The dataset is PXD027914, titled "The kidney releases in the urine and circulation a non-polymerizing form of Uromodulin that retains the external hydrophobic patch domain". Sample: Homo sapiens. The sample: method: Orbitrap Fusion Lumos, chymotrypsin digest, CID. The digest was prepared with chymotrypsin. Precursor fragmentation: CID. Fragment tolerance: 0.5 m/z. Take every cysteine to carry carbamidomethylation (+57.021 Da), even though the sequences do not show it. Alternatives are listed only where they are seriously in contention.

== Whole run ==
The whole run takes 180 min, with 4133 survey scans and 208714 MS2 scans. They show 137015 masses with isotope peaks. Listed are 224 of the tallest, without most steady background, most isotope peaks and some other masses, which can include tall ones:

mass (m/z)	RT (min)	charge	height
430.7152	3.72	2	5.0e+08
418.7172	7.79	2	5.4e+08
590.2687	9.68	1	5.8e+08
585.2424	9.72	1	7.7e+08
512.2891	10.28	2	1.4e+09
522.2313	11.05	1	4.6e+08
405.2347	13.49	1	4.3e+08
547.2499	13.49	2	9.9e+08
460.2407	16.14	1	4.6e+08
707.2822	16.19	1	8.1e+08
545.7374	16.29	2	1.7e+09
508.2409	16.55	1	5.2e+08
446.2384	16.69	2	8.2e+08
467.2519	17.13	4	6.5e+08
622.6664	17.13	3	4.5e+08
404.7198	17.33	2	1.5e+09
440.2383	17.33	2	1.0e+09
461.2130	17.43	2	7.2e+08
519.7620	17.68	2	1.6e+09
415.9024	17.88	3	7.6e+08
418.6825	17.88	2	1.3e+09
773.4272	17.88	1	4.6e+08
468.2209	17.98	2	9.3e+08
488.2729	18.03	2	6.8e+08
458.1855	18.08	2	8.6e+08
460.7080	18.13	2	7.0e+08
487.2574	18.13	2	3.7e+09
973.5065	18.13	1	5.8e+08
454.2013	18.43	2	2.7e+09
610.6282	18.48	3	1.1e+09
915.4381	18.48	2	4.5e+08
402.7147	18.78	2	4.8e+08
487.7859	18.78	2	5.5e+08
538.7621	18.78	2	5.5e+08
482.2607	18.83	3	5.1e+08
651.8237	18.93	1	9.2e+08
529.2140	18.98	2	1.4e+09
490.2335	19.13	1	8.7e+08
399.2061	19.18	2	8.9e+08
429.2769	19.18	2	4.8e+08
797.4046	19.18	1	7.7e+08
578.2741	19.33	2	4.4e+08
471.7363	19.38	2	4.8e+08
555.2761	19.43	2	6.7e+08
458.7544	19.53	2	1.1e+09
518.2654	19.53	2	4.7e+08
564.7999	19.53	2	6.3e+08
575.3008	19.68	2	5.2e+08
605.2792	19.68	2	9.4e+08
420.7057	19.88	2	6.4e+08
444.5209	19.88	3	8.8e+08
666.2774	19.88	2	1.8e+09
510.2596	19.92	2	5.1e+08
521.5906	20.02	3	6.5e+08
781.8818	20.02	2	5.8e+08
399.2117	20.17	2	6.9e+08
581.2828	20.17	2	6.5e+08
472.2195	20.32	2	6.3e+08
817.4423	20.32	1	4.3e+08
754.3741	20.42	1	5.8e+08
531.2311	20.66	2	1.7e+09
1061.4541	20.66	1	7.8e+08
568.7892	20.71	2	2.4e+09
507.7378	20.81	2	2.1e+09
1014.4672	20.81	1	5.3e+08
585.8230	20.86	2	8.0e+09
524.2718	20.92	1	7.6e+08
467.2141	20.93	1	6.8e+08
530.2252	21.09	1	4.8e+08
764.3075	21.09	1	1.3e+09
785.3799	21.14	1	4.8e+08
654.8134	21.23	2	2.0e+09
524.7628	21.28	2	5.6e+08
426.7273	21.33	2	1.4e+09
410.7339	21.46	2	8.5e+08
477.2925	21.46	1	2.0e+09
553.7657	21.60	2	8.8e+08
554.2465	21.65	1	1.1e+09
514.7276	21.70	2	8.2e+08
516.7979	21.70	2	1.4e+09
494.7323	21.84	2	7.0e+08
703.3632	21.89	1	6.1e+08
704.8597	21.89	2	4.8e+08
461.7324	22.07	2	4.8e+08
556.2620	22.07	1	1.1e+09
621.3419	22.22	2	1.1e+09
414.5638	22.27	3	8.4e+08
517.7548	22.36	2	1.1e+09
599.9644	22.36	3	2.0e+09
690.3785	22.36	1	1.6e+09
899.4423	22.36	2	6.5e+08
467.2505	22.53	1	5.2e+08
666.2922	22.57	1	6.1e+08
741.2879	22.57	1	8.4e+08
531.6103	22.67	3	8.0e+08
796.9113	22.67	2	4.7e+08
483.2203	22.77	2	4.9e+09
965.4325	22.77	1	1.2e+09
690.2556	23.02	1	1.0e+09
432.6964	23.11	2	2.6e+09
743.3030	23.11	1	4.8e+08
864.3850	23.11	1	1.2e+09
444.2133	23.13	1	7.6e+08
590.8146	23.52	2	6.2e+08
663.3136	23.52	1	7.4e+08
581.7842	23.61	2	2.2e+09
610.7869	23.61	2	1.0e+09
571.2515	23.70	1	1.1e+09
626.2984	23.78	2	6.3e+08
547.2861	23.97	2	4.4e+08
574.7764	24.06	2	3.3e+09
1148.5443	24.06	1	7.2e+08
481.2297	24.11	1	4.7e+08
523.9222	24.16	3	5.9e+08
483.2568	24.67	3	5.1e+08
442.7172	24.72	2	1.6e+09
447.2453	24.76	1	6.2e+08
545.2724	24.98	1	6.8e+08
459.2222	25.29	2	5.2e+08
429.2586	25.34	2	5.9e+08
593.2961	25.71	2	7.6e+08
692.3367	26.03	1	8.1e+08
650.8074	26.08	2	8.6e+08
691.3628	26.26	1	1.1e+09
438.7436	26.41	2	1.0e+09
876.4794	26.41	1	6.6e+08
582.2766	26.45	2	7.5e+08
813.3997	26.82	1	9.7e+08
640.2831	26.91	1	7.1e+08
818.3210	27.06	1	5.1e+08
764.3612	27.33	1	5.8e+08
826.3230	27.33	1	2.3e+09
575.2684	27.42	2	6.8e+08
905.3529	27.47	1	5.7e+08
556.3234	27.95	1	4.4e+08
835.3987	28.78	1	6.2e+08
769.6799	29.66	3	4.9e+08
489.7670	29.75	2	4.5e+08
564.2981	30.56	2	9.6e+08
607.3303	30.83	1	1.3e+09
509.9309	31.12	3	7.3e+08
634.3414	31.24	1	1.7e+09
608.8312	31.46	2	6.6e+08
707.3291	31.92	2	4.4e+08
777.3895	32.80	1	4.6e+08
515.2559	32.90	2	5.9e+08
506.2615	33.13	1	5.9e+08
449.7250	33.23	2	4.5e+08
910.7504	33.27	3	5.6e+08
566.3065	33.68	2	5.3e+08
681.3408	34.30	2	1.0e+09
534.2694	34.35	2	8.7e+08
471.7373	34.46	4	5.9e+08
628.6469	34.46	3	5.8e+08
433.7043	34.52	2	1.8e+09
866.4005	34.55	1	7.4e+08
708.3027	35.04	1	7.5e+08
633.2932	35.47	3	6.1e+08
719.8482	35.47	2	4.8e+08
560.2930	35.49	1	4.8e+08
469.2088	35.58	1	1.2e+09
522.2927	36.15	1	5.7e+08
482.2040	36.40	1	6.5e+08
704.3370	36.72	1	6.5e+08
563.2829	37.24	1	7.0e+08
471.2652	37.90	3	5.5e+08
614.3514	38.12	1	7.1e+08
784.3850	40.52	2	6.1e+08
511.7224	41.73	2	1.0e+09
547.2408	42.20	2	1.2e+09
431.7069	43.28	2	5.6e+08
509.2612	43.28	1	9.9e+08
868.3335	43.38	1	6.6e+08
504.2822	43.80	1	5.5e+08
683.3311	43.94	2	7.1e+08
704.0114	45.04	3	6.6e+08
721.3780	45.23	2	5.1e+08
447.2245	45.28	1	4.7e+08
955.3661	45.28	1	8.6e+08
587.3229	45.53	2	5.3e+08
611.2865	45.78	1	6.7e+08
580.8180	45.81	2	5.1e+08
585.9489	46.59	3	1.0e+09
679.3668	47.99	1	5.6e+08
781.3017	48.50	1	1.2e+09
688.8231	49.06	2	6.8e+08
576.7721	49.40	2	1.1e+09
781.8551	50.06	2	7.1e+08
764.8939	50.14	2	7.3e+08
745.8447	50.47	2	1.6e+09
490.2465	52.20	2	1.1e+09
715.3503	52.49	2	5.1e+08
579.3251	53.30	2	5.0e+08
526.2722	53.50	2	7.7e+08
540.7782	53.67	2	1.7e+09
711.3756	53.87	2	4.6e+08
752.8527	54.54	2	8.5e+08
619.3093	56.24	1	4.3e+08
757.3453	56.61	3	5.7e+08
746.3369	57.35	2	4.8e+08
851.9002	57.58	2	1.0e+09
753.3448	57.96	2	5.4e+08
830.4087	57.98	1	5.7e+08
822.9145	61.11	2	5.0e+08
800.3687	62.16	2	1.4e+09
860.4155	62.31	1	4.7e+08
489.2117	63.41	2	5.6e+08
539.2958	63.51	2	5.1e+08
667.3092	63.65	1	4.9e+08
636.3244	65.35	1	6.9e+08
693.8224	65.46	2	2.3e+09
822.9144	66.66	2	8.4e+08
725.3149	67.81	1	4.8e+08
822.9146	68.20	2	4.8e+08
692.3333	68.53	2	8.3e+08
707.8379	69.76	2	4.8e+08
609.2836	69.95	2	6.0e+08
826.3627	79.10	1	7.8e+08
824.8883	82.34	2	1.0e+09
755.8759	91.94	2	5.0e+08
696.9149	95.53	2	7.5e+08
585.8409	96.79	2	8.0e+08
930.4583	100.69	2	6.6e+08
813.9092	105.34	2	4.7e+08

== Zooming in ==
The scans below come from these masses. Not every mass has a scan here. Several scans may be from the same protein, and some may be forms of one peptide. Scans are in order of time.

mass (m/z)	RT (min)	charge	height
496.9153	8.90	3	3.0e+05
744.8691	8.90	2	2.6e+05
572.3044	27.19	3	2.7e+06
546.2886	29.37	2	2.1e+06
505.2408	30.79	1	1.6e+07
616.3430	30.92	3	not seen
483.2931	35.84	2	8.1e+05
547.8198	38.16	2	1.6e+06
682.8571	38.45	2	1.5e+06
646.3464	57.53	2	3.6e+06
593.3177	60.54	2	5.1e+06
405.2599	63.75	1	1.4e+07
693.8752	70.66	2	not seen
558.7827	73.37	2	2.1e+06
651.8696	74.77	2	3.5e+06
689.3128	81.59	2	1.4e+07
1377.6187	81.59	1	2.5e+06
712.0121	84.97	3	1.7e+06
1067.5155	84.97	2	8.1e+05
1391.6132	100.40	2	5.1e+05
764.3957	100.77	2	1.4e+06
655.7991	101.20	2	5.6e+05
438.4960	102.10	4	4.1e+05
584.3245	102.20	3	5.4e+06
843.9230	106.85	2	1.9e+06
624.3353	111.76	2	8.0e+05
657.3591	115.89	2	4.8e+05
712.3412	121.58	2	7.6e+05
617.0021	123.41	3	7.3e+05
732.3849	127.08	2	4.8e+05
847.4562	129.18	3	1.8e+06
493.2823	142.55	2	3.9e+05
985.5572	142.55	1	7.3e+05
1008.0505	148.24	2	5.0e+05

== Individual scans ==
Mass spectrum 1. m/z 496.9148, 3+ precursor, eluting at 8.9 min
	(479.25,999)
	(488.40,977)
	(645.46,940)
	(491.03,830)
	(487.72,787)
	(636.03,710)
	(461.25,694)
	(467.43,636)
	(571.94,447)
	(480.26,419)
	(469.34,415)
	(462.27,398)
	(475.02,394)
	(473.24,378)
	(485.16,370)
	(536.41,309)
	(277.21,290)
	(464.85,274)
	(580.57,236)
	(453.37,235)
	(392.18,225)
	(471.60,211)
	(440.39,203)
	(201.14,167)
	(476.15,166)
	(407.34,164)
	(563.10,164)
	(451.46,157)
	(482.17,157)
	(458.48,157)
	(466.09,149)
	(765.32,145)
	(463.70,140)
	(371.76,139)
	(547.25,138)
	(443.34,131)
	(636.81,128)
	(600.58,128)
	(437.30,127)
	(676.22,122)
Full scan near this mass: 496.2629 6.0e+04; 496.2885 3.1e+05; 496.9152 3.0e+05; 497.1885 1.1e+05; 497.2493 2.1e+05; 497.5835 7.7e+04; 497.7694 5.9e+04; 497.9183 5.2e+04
ID: AKERQEAEEAKEA
Conf.: very high, 99%
Assigned peaks: 645.46 = y11^2+; 491.03 = precursor-H2O^3+; 636.03 = b11^2+; 571.94 = b10^2+; 473.24 = y12^3+; 485.16 = b4; 536.41 = b9^2+; 471.60 = b8^2+; 201.14 = y2-H2O; 407.34 = b7^2+; 371.76 = b6^2+; 547.25 = y5; 676.22 = y6

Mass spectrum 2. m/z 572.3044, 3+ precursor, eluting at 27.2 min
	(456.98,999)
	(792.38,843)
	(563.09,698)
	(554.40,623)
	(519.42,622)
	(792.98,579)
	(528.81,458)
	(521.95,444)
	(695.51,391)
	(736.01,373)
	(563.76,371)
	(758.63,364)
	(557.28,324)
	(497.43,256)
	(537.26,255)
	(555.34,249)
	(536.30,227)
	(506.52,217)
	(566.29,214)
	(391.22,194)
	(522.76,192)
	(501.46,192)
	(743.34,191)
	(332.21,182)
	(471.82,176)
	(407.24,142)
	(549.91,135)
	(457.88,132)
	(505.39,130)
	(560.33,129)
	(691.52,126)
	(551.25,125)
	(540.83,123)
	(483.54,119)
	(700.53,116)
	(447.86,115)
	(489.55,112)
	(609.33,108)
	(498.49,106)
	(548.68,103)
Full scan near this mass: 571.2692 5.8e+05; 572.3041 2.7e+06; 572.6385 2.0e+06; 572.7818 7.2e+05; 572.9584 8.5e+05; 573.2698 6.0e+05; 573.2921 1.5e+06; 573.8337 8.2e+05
Against scan 1, this peptide measures about 226.17 Da heavier. The peaks in common include that scan's b7^2+, b8^2+ and b9^2+. Moved by the same mass, divided by the ion's charge: scan 1's y11^2+ to 758.63 (y13^2+ here).
ID: AKERQEAEEAKEALL
Conf.: very high, 99%
Assigned peaks: 792.38 = b14^2+; 528.81 = b14^3+; 736.01 = b13^2+; 758.63 = y13^2+; 536.30 = b9^2+; 471.82 = b8^2+; 407.24 = b7^2+; 691.52 = b12-H2O^2+; 700.53 = b12^2+

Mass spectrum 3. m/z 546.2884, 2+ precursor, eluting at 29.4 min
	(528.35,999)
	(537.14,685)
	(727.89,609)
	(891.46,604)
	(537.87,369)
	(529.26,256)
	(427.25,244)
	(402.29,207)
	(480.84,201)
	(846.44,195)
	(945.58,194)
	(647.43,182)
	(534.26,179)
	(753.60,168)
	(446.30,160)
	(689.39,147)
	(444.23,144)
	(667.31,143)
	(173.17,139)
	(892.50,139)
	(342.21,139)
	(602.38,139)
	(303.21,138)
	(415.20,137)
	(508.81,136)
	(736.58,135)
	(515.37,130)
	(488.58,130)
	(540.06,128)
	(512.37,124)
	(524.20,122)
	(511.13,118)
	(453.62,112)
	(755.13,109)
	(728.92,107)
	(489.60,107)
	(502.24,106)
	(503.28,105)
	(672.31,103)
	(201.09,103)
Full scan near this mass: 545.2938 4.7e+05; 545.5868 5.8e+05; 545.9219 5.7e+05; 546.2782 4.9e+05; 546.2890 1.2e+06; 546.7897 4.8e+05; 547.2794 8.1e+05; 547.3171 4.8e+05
ID: SISDSSIRVQ
Conf.: very high, 99%
Assigned peaks: 537.14 = precursor-H2O^2+; 891.46 = y8; 402.29 = y3; 846.44 = b8; 945.58 = b9; 446.30 = y8^2+; 689.39 = y6; 173.17 = a2; 892.50 = y8 13C; 602.38 = y5; 515.37 = y4; 672.31 = b7-H2O; 201.09 = b2

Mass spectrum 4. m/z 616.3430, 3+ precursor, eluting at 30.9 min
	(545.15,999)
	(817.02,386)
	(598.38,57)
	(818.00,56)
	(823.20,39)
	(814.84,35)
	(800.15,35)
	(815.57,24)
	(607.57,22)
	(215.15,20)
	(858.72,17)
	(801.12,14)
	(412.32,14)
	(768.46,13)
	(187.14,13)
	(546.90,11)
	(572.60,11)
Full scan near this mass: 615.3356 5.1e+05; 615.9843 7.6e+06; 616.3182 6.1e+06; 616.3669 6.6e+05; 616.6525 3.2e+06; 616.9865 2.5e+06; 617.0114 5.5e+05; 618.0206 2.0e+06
ID: unassigned

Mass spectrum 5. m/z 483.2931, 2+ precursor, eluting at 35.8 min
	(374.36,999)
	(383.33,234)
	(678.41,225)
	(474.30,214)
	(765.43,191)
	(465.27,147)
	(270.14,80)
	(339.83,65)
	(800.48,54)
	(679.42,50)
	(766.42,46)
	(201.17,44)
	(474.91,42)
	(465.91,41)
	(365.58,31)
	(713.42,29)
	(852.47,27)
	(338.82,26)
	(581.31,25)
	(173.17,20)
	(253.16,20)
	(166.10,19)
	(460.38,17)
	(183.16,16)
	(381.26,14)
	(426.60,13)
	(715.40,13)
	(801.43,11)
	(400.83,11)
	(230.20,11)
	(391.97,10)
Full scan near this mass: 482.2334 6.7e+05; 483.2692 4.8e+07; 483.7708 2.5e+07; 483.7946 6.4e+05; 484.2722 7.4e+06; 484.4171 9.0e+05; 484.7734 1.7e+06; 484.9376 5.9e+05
ID: IRLTTKSF
Conf.: very high, 99%
Assigned peaks: 383.33 = b3; 678.41 = y6-H2O; 474.30 = precursor-H2O^2+; 465.27 = y4-NH3; 270.14 = b2; 339.83 = y6-H2O^2+; 800.48 = b7; 713.42 = b6; 852.47 = y7; 166.10 = y1; 381.26 = y3; 801.43 = b7 13C

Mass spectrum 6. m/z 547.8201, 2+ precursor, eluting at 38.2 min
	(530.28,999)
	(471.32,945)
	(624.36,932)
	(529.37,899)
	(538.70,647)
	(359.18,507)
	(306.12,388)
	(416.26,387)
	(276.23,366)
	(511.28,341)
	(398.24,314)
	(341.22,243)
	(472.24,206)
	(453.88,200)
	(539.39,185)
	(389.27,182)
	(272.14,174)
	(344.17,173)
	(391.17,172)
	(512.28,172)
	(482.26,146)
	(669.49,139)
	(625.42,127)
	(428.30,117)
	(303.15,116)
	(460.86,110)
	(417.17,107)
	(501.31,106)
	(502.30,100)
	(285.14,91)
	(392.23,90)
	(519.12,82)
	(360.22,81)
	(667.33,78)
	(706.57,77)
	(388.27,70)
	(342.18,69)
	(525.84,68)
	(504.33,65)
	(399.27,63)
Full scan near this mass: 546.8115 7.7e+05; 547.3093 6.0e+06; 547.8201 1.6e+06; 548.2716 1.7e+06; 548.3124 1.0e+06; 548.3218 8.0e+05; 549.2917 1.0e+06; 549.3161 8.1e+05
ID: SALRPVPGQGL
Conf.: very high, 99%
Assigned peaks: 471.32 = y5; 624.36 = b6; 538.70 = precursor-H2O^2+; 472.24 = y5 13C; 272.14 = b3; 625.42 = b6 13C; 428.30 = b4; 667.33 = y7; 504.33 = y10^2+

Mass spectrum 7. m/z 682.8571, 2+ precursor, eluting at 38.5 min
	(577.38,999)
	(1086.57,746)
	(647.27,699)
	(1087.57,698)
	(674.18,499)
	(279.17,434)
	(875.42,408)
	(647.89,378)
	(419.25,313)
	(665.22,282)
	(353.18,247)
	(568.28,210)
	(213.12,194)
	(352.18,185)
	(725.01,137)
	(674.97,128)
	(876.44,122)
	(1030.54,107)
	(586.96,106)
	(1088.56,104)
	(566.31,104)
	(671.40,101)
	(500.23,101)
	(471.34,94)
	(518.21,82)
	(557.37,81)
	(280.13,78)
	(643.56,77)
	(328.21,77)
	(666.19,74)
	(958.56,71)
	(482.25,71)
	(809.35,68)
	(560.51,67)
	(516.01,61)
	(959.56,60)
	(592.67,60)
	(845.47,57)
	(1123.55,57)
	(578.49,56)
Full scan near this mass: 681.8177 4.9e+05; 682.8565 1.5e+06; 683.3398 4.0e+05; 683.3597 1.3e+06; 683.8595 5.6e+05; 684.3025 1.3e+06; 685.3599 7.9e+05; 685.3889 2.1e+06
ID: IQKSVSSDLQPY
Conf.: very high, 99%
Assigned peaks: 1086.57 = b10; 674.18 = precursor-H2O^2+; 279.17 = y2; 353.18 = b3-NH3; 352.18 = b3-H2O; 643.56 = b6; 958.56 = b9; 809.35 = y7; 845.47 = b8; 1123.55 = y10

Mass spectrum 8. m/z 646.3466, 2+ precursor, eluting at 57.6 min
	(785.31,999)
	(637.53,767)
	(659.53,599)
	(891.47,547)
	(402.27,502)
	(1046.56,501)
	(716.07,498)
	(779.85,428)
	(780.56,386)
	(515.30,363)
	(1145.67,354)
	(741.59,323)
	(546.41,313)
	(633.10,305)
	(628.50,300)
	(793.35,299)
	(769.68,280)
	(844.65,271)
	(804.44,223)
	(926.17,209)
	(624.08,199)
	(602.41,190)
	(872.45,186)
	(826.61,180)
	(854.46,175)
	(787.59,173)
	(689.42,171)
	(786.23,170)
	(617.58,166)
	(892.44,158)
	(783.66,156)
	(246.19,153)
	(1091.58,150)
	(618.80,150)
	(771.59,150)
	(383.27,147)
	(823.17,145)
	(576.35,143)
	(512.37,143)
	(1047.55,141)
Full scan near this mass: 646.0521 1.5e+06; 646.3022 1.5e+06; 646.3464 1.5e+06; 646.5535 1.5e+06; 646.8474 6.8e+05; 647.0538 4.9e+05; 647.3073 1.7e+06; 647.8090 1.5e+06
Against scan 3, the neutral mass is about 200.12 Da heavier. Recurring here: scan 3's y3, y4, y5, y6 and y8. Moved by the same mass, divided by the ion's charge: scan 3's b8 to 1046.56 (b10 here), b9 to 1145.67 (b11 here), y8^2+ to 546.41 (y10^2+ here).
ID: SLSISDSSIRVQ
Conf.: very high, 99%
Assigned peaks: 637.53 = precursor-H2O^2+; 891.47 = y8; 402.27 = y3; 1046.56 = b10; 515.30 = y4; 1145.67 = b11; 546.41 = y10^2+; 804.44 = y7; 602.41 = y5; 872.45 = b9-H2O; 689.42 = y6; 892.44 = y8 13C; 246.19 = y2; 1091.58 = y10; 383.27 = b4-H2O; 1047.55 = b10 13C

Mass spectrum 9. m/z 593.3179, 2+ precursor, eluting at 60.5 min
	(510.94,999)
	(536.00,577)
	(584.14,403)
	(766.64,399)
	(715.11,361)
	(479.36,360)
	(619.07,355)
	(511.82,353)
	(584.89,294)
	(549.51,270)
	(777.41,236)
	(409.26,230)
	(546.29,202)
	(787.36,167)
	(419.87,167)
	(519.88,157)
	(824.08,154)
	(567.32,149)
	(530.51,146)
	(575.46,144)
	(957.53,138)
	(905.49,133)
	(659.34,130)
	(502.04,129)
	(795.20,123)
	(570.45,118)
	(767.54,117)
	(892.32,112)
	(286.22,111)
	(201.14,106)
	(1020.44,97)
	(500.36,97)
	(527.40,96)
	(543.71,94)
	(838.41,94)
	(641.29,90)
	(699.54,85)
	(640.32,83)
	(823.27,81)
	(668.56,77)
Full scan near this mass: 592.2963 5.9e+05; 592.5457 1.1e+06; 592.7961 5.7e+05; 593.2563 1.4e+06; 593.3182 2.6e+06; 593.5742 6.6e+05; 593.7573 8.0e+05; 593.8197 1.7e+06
ID: DLGLQIHKDF
Conf.: very high, 99%
Assigned peaks: 510.94 = b9^2+; 536.00 = y9^2+; 584.14 = precursor-H2O^2+; 479.36 = y8^2+; 777.41 = b7; 409.26 = y3; 546.29 = y4; 787.36 = y6; 957.53 = y8; 905.49 = b8; 659.34 = y5; 286.22 = b3; 201.14 = a2; 1020.44 = b9; 641.29 = y5-H2O; 640.32 = b6

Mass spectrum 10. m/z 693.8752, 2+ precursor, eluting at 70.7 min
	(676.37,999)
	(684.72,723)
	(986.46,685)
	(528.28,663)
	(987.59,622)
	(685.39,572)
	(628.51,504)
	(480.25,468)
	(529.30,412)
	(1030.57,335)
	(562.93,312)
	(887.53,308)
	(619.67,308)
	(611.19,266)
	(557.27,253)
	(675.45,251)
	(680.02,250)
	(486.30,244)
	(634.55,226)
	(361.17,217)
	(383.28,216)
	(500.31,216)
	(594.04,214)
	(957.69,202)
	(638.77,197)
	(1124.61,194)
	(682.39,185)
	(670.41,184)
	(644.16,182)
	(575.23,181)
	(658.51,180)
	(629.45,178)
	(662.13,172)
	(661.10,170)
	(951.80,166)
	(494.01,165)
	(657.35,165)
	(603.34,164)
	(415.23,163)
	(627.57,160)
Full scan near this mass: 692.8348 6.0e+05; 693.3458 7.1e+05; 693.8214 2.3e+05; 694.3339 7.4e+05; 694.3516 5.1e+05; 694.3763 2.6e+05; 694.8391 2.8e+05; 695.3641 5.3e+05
ID: SLVEAPRATAQML
Conf.: very high, 99%
Assigned peaks: 684.72 = precursor-H2O^2+; 628.51 = b12^2+; 480.25 = y9^2+; 887.53 = y8; 634.55 = y6; 500.31 = b5; 594.04 = y11^2+; 1124.61 = b11

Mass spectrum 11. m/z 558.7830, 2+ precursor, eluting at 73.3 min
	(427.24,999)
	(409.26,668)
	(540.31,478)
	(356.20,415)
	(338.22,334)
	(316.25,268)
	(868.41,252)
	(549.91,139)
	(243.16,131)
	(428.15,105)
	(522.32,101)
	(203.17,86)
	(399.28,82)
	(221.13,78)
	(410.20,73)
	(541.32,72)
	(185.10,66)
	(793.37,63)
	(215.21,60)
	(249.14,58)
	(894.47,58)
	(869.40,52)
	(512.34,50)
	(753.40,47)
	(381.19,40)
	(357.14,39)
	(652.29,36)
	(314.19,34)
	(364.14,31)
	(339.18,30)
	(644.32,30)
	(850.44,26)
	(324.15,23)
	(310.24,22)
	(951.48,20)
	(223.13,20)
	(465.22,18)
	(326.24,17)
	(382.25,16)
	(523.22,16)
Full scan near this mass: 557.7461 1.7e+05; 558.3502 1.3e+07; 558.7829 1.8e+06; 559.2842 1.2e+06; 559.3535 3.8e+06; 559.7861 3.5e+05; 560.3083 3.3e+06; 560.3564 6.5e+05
ID: TFN(deam)TSKITGF
Conf.: high, 90%
Assigned peaks: 868.41 = y8; 549.91 = precursor-H2O^2+; 221.13 = a2; 793.37 = b7; 249.14 = b2; 894.47 = b8; 869.40 = y8 13C; 753.40 = y7; 364.14 = b3; 850.44 = y8-H2O; 324.15 = y3; 951.48 = b9; 223.13 = y2; 465.22 = b4

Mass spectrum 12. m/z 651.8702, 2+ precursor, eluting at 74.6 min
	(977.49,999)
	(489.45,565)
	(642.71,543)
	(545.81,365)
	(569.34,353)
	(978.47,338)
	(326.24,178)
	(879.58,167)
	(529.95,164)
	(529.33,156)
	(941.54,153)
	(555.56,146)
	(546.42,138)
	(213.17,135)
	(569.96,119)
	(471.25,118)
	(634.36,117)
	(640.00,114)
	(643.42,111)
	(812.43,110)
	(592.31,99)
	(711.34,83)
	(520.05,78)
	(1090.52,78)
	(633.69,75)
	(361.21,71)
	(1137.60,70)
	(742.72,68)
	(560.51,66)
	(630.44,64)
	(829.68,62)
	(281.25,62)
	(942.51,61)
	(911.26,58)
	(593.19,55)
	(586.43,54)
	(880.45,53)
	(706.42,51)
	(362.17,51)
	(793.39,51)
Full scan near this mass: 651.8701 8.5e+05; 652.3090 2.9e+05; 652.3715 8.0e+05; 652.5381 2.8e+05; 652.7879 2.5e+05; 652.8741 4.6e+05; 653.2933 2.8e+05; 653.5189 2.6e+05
ID: VLLPSSSKEPVF
Conf.: very high, 99%
Assigned peaks: 977.49 = y9; 489.45 = y9^2+; 642.71 = precursor-H2O^2+; 545.81 = y10^2+; 569.34 = b11^2+ or a6; 978.47 = y9 13C; 326.24 = b3; 941.54 = b9; 213.17 = b2; 471.25 = b9^2+; 812.43 = b8; 1090.52 = y10; 1137.60 = b11; 942.51 = b9 13C; 706.42 = y6; 362.17 = y3; 793.39 = y7

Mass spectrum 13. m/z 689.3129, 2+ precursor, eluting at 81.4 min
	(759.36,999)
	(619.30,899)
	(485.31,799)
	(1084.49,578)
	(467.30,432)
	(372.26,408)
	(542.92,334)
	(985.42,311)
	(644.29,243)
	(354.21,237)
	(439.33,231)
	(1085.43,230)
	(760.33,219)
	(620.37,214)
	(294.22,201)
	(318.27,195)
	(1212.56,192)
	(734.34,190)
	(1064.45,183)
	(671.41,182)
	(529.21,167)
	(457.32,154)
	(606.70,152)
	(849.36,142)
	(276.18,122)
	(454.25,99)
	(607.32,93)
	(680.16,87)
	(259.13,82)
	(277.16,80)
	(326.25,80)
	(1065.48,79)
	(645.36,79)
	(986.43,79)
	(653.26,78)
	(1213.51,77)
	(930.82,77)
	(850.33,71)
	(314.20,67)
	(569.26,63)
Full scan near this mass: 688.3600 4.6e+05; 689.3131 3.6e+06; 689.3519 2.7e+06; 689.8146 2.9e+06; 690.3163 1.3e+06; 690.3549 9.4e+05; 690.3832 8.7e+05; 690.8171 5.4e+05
ID: VDVSQDDPEVQF
Conf.: very high, 99%
Assigned peaks: 759.36 = b7; 619.30 = y5; 1084.49 = b10; 985.42 = b9; 644.29 = b6; 1085.43 = b10 13C; 760.33 = b7 13C; 620.37 = y5 13C; 294.22 = y2; 1212.56 = b11; 734.34 = y6; 1064.45 = y9; 529.21 = b5; 849.36 = y7; 276.18 = y2-H2O; 680.16 = precursor-H2O^2+; 1065.48 = y9 13C; 645.36 = b6 13C; 986.43 = b9 13C; 1213.51 = b11 13C; 850.33 = y7 13C; 314.20 = b3

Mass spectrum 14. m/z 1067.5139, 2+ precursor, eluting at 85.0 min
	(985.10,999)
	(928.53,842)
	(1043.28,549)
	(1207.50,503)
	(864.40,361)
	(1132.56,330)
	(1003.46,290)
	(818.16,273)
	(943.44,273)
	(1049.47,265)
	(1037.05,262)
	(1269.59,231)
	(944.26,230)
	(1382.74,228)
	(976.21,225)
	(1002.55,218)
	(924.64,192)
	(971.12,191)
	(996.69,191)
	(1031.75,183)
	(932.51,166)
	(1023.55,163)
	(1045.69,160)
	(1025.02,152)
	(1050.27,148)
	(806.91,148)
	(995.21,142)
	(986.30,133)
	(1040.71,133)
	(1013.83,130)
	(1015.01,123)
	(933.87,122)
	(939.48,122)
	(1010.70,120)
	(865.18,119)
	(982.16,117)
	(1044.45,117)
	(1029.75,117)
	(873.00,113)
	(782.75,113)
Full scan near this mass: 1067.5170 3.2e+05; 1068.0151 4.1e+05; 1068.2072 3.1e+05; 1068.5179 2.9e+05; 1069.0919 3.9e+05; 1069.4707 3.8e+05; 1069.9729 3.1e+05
ID: SGFEQRVQEAHLTEDQIF
Conf.: very high, 99%
Assigned peaks: 985.10 = b17^2+; 928.53 = b16^2+; 864.40 = b15^2+; 1132.56 = b10; 1269.59 = b11; 1382.74 = b12; 1002.55 = y8; 932.51 = b8

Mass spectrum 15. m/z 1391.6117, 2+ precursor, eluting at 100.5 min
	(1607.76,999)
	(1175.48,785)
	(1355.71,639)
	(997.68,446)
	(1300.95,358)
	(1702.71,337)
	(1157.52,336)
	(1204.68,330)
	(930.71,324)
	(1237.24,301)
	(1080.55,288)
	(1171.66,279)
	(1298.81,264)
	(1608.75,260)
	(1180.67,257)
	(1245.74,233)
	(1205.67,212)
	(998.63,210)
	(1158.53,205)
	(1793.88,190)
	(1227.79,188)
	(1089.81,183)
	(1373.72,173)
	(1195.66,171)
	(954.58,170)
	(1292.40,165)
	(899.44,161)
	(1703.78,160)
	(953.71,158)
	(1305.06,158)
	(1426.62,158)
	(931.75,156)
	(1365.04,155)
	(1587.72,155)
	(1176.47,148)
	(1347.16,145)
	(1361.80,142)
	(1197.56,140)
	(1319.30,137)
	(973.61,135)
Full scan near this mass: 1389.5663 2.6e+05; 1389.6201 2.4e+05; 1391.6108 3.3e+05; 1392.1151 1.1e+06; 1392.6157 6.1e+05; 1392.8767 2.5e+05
ID: (pyro)-QKQQEGCFGEPDAEDEELSKAIQY
Conf.: high, 90%
Assigned peaks: 1607.76 = y14; 1175.48 = b10; 1702.71 = b15; 1157.52 = b10-H2O; 1237.24 = b22^2+; 1080.55 = y9; 1608.75 = y14 13C; 1180.67 = b21^2+; 1793.88 = y16; 1195.66 = y10; 1703.78 = b15 13C; 1587.72 = b14; 1176.47 = b10 13C

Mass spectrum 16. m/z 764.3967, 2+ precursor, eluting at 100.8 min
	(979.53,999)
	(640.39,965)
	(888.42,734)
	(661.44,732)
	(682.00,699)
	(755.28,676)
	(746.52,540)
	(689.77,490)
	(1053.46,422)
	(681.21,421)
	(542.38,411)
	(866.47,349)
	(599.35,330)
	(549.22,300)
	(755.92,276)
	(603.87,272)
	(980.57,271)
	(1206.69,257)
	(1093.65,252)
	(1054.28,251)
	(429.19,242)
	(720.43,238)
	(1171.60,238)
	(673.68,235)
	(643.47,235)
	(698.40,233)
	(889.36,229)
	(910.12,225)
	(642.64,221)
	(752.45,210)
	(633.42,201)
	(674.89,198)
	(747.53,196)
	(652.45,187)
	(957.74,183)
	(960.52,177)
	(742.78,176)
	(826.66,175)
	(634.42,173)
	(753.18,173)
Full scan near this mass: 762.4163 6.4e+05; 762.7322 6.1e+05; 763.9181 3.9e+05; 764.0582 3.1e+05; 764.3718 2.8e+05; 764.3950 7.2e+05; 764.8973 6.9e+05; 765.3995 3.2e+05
ID: LEQRLPEINLDGM
Conf.: very high, 99%
Assigned peaks: 979.53 = b8; 640.39 = b5; 888.42 = y8; 661.44 = b11^2+; 755.28 = precursor-H2O^2+; 866.47 = b7; 549.22 = y5; 603.87 = b10^2+; 980.57 = b8 13C; 1206.69 = b10; 1093.65 = b9; 720.43 = b6-NH3; 643.47 = y11^2+; 889.36 = y8 13C

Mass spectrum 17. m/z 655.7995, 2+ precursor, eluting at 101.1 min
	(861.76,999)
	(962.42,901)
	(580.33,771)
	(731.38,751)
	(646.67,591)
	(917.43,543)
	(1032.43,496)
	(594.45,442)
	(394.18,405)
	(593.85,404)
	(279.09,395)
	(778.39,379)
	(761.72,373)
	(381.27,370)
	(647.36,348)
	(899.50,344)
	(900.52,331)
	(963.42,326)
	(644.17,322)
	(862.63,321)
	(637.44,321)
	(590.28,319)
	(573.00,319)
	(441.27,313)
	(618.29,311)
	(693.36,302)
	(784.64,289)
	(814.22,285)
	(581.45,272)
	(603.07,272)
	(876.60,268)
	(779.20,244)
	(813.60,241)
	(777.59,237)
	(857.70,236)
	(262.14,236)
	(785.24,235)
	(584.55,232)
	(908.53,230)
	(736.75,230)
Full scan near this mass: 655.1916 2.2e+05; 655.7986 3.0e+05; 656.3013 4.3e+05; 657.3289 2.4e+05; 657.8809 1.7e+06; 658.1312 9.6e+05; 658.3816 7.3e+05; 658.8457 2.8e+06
ID: NFSPGN(deam)LSVDPY
Conf.: high, 90%
Assigned peaks: 962.42 = y9; 580.33 = y5; 731.38 = b7; 646.67 = precursor-H2O^2+; 917.43 = b9; 1032.43 = b10; 394.18 = y3; 279.09 = y2; 963.42 = y9 13C; 618.29 = b6; 693.36 = y6; 581.45 = y5 13C; 262.14 = b2

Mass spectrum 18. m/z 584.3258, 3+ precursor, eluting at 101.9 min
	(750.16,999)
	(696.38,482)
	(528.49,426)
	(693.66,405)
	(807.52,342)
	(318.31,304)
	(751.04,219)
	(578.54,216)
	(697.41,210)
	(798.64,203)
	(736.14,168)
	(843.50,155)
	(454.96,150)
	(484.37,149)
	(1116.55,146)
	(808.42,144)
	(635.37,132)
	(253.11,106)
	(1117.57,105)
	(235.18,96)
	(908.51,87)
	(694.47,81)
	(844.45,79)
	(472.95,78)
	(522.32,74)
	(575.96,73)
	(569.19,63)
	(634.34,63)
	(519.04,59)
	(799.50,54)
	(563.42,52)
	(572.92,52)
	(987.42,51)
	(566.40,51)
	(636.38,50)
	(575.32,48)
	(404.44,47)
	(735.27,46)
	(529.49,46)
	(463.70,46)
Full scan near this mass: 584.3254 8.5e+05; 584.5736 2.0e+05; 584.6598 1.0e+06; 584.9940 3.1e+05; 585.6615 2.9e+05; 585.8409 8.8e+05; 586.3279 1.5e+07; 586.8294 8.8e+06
ID: RITLPDFTGDLRIPH
Conf.: very high, 99%
Assigned peaks: 750.16 = b13^2+; 696.38 = b6; 528.49 = y9^2+; 693.66 = b12^2+; 807.52 = y7; 318.31 = y5^2+; 578.54 = precursor-H2O^3+; 697.41 = b6 13C; 798.64 = b14^2+; 843.50 = b7; 454.96 = y8^2+; 484.37 = b4; 1116.55 = b10; 808.42 = y7 13C; 635.37 = y5; 253.11 = y2; 1117.57 = b10 13C; 235.18 = y2-H2O; 908.51 = y8; 844.45 = b7 13C; 472.95 = b8^2+; 522.32 = y4; 634.34 = y11^2+; 563.42 = b5-H2O; 636.38 = y5 13C; 404.44 = y7^2+; 463.70 = b8-H2O^2+

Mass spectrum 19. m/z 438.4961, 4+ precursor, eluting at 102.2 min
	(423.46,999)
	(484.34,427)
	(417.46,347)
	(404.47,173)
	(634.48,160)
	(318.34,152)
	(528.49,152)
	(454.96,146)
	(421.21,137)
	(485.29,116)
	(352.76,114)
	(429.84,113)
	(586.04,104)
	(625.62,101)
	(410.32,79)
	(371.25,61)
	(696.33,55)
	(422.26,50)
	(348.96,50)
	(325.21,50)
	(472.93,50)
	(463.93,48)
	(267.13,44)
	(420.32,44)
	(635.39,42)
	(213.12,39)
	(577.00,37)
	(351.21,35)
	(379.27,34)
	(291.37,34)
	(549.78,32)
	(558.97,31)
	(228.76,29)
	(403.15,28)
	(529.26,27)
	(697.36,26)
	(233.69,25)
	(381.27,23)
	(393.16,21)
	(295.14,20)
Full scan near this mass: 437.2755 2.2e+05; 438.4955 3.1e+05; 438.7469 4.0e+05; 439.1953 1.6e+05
The same neutral mass as scan 18, at another charge and at about the same time. The peaks in common include scan 18's b4, b6, b8^2+, y5^2+, y7^2+, y8^2+, y9^2+ and y11^2+.
ID: RITLPDFTGDLRIPH
Conf.: very high, 99%
Assigned peaks: 423.46 = y11^3+; 484.34 = b4; 417.46 = y11-H2O^3+; 404.47 = y7^2+; 634.48 = y11^2+; 318.34 = y5^2+; 528.49 = y9^2+; 454.96 = y8^2+; 485.29 = b4 13C; 352.76 = y9^3+; 586.04 = y10^2+; 371.25 = b3; 696.33 = b6; 472.93 = b8^2+; 558.97 = b10^2+; 697.36 = b6 13C

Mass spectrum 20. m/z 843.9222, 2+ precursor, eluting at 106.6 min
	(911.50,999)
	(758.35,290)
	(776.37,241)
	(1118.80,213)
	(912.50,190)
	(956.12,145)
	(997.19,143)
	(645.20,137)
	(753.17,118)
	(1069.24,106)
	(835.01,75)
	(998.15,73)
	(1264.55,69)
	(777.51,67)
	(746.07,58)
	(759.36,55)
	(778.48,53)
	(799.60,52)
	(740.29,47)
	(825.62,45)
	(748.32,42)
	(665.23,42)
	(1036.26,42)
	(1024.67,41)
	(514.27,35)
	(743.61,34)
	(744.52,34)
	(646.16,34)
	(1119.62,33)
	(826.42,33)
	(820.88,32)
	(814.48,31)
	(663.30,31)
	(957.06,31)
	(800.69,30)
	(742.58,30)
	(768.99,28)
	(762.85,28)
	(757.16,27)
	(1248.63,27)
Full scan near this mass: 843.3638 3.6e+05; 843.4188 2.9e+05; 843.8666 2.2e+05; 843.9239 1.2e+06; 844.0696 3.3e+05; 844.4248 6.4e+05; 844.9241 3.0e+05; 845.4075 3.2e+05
ID: SITDDMIPPDSNIRL
Conf.: high, 90%
Assigned peaks: 911.50 = y8; 758.35 = b7-H2O; 776.37 = b7; 912.50 = y8 13C; 645.20 = b6-H2O; 835.01 = precursor-H2O^2+; 777.51 = b7 13C; 759.36 = b7-H2O 13C; 748.32 = a7; 1024.67 = y9; 514.27 = b5-H2O; 646.16 = b6-H2O 13C; 814.48 = y7; 663.30 = b6

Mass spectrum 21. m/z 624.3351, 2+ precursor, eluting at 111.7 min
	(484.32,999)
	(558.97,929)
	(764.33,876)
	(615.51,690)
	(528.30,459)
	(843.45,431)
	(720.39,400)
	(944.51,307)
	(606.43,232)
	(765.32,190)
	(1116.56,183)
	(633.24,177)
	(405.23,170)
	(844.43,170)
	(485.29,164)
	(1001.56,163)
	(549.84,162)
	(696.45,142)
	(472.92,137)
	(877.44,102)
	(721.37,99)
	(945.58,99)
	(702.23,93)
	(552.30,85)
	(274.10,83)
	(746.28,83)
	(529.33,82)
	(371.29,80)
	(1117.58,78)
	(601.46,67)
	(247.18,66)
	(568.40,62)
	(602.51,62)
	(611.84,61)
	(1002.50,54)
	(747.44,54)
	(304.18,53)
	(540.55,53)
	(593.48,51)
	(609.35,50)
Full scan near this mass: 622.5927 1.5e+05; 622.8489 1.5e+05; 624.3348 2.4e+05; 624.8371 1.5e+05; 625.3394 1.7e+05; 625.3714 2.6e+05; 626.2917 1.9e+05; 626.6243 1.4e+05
Against scan 19, this peptide measures about 503.30 Da lighter. Recurring here: scan 19's b3, b4, b6, b8^2+ and b10^2+.
ID: RITLPDFTGDL
Conf.: very high, 99%
Assigned peaks: 484.32 = b4; 558.97 = b10^2+; 764.33 = y7; 615.51 = precursor-H2O^2+; 843.45 = b7; 944.51 = b8; 765.32 = y7 13C; 1116.56 = b10; 405.23 = y4; 844.43 = b7 13C; 485.29 = b4 13C; 1001.56 = b9; 696.45 = b6; 472.92 = b8^2+; 877.44 = y8; 945.58 = b8 13C; 552.30 = y5; 746.28 = y7-H2O; 371.29 = b3; 1117.58 = b10 13C; 247.18 = y2; 1002.50 = b9 13C; 304.18 = y3

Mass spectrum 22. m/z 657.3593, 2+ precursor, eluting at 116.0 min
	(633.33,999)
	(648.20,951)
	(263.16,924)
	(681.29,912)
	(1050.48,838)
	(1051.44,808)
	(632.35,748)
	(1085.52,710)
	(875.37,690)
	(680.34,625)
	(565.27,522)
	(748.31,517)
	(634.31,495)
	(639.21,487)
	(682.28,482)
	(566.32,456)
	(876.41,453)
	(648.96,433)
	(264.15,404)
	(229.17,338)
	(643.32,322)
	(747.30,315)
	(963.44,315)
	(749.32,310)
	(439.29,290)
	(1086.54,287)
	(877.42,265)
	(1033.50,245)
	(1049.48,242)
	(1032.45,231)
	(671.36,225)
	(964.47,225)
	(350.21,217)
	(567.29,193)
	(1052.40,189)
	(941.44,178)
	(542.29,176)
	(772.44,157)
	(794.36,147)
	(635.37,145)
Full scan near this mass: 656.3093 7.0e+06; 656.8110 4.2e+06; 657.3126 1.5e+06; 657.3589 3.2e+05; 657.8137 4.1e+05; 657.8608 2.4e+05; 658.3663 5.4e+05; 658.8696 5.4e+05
ID: NDKLAEGFPLPL
Conf.: high, 90%
Assigned peaks: 648.20 = precursor-H2O^2+; 1085.52 = b10; 875.37 = b8; 876.41 = b8 13C; 229.17 = y2; 643.32 = y6; 439.29 = y4; 1086.54 = b10 13C; 671.36 = b6; 542.29 = b5; 772.44 = y7

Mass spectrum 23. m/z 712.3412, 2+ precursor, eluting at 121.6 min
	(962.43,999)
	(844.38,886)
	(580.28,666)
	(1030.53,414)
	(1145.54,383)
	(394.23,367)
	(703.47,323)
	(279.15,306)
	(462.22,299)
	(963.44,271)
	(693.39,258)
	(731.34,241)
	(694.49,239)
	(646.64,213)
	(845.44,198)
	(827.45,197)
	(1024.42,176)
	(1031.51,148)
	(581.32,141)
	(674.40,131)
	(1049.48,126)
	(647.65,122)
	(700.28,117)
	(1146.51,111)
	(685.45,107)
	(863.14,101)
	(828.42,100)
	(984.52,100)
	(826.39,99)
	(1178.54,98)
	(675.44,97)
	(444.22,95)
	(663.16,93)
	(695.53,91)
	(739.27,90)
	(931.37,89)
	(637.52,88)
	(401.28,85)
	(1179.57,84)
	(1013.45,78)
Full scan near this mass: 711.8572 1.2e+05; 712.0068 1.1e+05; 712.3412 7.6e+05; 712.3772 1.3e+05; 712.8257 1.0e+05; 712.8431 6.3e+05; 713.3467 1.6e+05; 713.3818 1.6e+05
Against scan 17, this peptide measures about 113.08 Da heavier. The peaks in common include that scan's y2, y3, y5, y6 and y9. Moved by the same mass: that scan's b6 to 731.34 (b7 here), b7 to 844.38 (b8 here), b9 to 1030.53 (b10 here), b10 to 1145.54 (b11 here).
ID: LNFSPGN(deam)LSVDPY
Conf.: high, 90%
Assigned peaks: 962.43 = y9; 844.38 = b8; 580.28 = y5; 1030.53 = b10; 1145.54 = b11; 394.23 = y3; 703.47 = precursor-H2O^2+; 279.15 = y2; 462.22 = b4; 963.44 = y9 13C; 693.39 = y6; 731.34 = b7; 845.44 = b8 13C; 827.45 = b8-NH3; 581.32 = y5 13C; 1049.48 = y10; 1146.51 = b11 13C; 828.42 = b8-NH3 13C; 826.39 = b8-H2O; 1178.54 = y11-H2O; 444.22 = b4-H2O; 931.37 = b9; 1013.45 = b10-NH3

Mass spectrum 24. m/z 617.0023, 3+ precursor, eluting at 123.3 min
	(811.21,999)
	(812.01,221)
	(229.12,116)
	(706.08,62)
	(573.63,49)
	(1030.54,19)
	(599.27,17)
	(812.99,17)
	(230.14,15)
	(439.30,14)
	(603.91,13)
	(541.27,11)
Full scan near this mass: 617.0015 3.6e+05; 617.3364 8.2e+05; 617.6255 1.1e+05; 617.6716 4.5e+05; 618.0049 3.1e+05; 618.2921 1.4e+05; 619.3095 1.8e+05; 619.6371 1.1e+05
ID: YPKFNDKLAEGFPLPL
Conf.: low, 60%
Assigned peaks: 811.21 = b14^2+; 229.12 = y2; 706.08 = b12^2+; 573.63 = b15^3+; 439.30 = y4

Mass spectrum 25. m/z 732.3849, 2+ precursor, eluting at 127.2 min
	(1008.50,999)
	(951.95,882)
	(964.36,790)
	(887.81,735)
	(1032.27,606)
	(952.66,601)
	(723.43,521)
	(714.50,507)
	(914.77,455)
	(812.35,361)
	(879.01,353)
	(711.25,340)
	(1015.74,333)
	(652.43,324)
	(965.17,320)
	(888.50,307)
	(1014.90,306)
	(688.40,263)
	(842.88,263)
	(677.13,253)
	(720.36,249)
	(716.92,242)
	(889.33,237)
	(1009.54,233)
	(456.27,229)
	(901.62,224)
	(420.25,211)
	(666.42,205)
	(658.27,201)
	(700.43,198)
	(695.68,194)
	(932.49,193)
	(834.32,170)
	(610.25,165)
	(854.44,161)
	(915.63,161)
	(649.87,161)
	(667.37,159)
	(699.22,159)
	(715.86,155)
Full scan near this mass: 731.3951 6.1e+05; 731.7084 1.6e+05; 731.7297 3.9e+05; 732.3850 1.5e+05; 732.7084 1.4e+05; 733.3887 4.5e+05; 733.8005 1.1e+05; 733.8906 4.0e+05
ID: LQTLPVTTEIDSF
Conf.: high, 90%
Assigned peaks: 1008.50 = y9; 723.43 = precursor-H2O^2+; 812.35 = y7; 711.25 = y6; 652.43 = b6; 1009.54 = y9 13C; 456.27 = b4; 610.25 = y5; 854.44 = b8

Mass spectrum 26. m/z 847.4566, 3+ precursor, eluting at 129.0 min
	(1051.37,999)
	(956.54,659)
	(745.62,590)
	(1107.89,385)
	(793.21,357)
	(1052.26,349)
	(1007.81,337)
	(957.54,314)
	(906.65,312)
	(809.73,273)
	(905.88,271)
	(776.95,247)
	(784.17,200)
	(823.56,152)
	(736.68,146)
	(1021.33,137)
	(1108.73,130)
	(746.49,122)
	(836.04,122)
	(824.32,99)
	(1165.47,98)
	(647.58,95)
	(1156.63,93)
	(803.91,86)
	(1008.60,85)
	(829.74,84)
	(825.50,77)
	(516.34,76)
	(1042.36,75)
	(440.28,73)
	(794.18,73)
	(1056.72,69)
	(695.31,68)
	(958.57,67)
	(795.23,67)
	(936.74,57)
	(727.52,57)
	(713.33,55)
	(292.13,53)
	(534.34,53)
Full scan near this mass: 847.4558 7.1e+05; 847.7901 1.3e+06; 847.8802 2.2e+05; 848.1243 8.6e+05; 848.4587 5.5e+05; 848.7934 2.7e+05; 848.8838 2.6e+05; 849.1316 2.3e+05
ID: N(deam)PNISWQPIPVHTVPITEDRLL
Conf.: low, 45%
Other candidates: NPN(deam)ISWQPIPVHTVPITEDRLL - low, 45%
The site of the modification is ambiguous.
Assigned peaks (first sequence): 1051.37 = y18^2+ or b9; 956.54 = y8; 745.62 = y13^2+; 1107.89 = y19^2+; 793.21 = b14^2+; 1007.81 = y17^2+; 957.54 = y8 13C; 776.95 = y20^3+; 784.17 = b14-H2O^2+; 736.68 = y13-H2O^2+; 647.58 = y11^2+; 1156.63 = y10; 803.91 = b21^3+; 516.34 = y4; 440.28 = b4; 695.31 = b6-H2O; 713.33 = b6

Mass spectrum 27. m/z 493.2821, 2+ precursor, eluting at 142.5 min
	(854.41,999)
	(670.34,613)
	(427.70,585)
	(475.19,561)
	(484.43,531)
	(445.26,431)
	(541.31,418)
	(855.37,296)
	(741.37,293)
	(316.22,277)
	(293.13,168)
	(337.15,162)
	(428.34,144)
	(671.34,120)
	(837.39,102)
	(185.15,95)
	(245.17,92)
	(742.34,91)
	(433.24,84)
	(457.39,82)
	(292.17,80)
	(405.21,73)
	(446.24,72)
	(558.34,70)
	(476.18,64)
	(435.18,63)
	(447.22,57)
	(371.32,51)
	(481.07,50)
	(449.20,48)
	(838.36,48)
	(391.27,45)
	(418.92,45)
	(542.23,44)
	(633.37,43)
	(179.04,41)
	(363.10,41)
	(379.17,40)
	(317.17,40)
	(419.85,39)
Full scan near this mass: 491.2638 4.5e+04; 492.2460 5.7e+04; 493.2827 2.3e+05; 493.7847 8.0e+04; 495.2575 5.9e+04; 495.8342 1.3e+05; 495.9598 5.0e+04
ID: NAELLEALL
Conf.: very high, 99%
Assigned peaks: 854.41 = b8; 670.34 = b6; 484.43 = precursor-H2O^2+; 445.26 = y4; 541.31 = b5; 855.37 = b8 13C; 741.37 = b7; 316.22 = y3; 428.34 = b4; 837.39 = b8-NH3; 245.17 = y2; 742.34 = b7 13C; 446.24 = y4 13C; 558.34 = y5; 838.36 = b8-NH3 13C; 542.23 = b5 13C

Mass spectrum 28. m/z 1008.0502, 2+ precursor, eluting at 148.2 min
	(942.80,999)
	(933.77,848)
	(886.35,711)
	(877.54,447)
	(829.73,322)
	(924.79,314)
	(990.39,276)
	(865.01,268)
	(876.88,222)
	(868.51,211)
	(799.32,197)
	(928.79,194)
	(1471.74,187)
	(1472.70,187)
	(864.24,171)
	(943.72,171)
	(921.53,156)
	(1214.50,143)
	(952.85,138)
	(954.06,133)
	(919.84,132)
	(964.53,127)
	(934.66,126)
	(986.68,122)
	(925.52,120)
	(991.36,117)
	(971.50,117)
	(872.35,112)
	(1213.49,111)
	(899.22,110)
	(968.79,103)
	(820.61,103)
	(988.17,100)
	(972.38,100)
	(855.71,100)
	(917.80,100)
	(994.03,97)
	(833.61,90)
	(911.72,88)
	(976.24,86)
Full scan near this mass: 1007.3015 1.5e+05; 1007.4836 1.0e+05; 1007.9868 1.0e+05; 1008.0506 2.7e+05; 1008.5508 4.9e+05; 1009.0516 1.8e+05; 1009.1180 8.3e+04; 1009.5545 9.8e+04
ID: SSLPGLDTAESKATIADLIL
Conf.: moderate, 80%
Assigned peaks: 942.80 = b19^2+; 886.35 = b18^2+; 829.73 = y8 or b17^2+; 1471.74 = b15; 1472.70 = b15 13C; 964.53 = y19^2+; 971.50 = b10

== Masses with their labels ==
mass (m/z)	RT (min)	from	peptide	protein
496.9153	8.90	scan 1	AKERQEAEEAKEA	MSN
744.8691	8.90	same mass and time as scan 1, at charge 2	AKERQEAEEAKEA	MSN
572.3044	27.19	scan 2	AKERQEAEEAKEALL	MSN
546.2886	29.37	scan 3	SISDSSIRVQ	LBP
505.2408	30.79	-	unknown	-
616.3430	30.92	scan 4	unknown	-
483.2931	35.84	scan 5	IRLTTKSF	LBP
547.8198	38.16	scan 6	SALRPVPGQGL	LBP
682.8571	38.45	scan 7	IQKSVSSDLQPY	LBP
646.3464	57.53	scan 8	SLSISDSSIRVQ	LBP
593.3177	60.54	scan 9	DLGLQIHKDF	LBP
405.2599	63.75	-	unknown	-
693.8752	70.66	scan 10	SLVEAPRATAQML	LBP
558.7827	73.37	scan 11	TFN(deam)TSKITGF	LBP
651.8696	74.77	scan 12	VLLPSSSKEPVF	LBP
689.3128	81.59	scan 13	VDVSQDDPEVQF	-
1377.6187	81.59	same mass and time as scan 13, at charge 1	VDVSQDDPEVQF	-
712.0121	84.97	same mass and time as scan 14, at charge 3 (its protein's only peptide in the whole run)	SGFEQRVQEAHLTEDQIF	C8G (rests on one peptide)
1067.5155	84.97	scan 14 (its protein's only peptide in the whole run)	SGFEQRVQEAHLTEDQIF	C8G (rests on one peptide)
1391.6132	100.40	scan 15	(pyro)-QKQQEGCFGEPDAEDEELSKAIQY	C16orf89
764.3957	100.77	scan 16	LEQRLPEINLDGM	C16orf89
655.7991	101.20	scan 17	NFSPGN(deam)LSVDPY	LBP
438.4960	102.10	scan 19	RITLPDFTGDLRIPH	LBP
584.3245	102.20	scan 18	RITLPDFTGDLRIPH	LBP
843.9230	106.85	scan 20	SITDDMIPPDSNIRL	LBP
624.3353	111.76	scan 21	RITLPDFTGDL	LBP
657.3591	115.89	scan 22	NDKLAEGFPLPL	LBP
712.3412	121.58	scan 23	LNFSPGN(deam)LSVDPY	LBP
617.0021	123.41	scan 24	YPKFNDKLAEGFPLPL (uncertain)	LBP, if the peptide is right
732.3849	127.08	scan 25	LQTLPVTTEIDSF	LBP
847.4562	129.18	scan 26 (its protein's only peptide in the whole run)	N(deam)PNISWQPIPVHTVPITEDRLL (site uncertain)	ACP2 (rests on one peptide)
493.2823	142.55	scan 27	NAELLEALL	LBP
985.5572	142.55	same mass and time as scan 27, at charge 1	NAELLEALL	LBP
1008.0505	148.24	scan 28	SSLPGLDTAESKATIADLIL (uncertain)	C16orf89, if the peptide is right

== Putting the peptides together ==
- Scans 1 and 2: 2 peptides of Moesin (MSN, P26038). These scans cover residues 390-404 of its 577 residues.
- Scans 3, 5, 6, 7, 8, 9, 10, 11, 12, 17, 18, 19, 20, 21, 22, 23, 25 and 27: 17 peptides of Lipopolysaccharide-binding protein (LBP, P18428). These scans cover residues 56-70, 91-113, 201-225, 231-243, 302-321, 349-361, 368-379, 392-401, 420-428, 441-452 and 460-469 of its 481 residues. Scan 24 may belong here too.
- Scans 15 and 16: 2 peptides of UPF0764 protein C16orf89 (C16orf89, Q6UX73). These scans cover residues 50-62 and 279-302 of its 402 residues. Scan 28 may belong here too.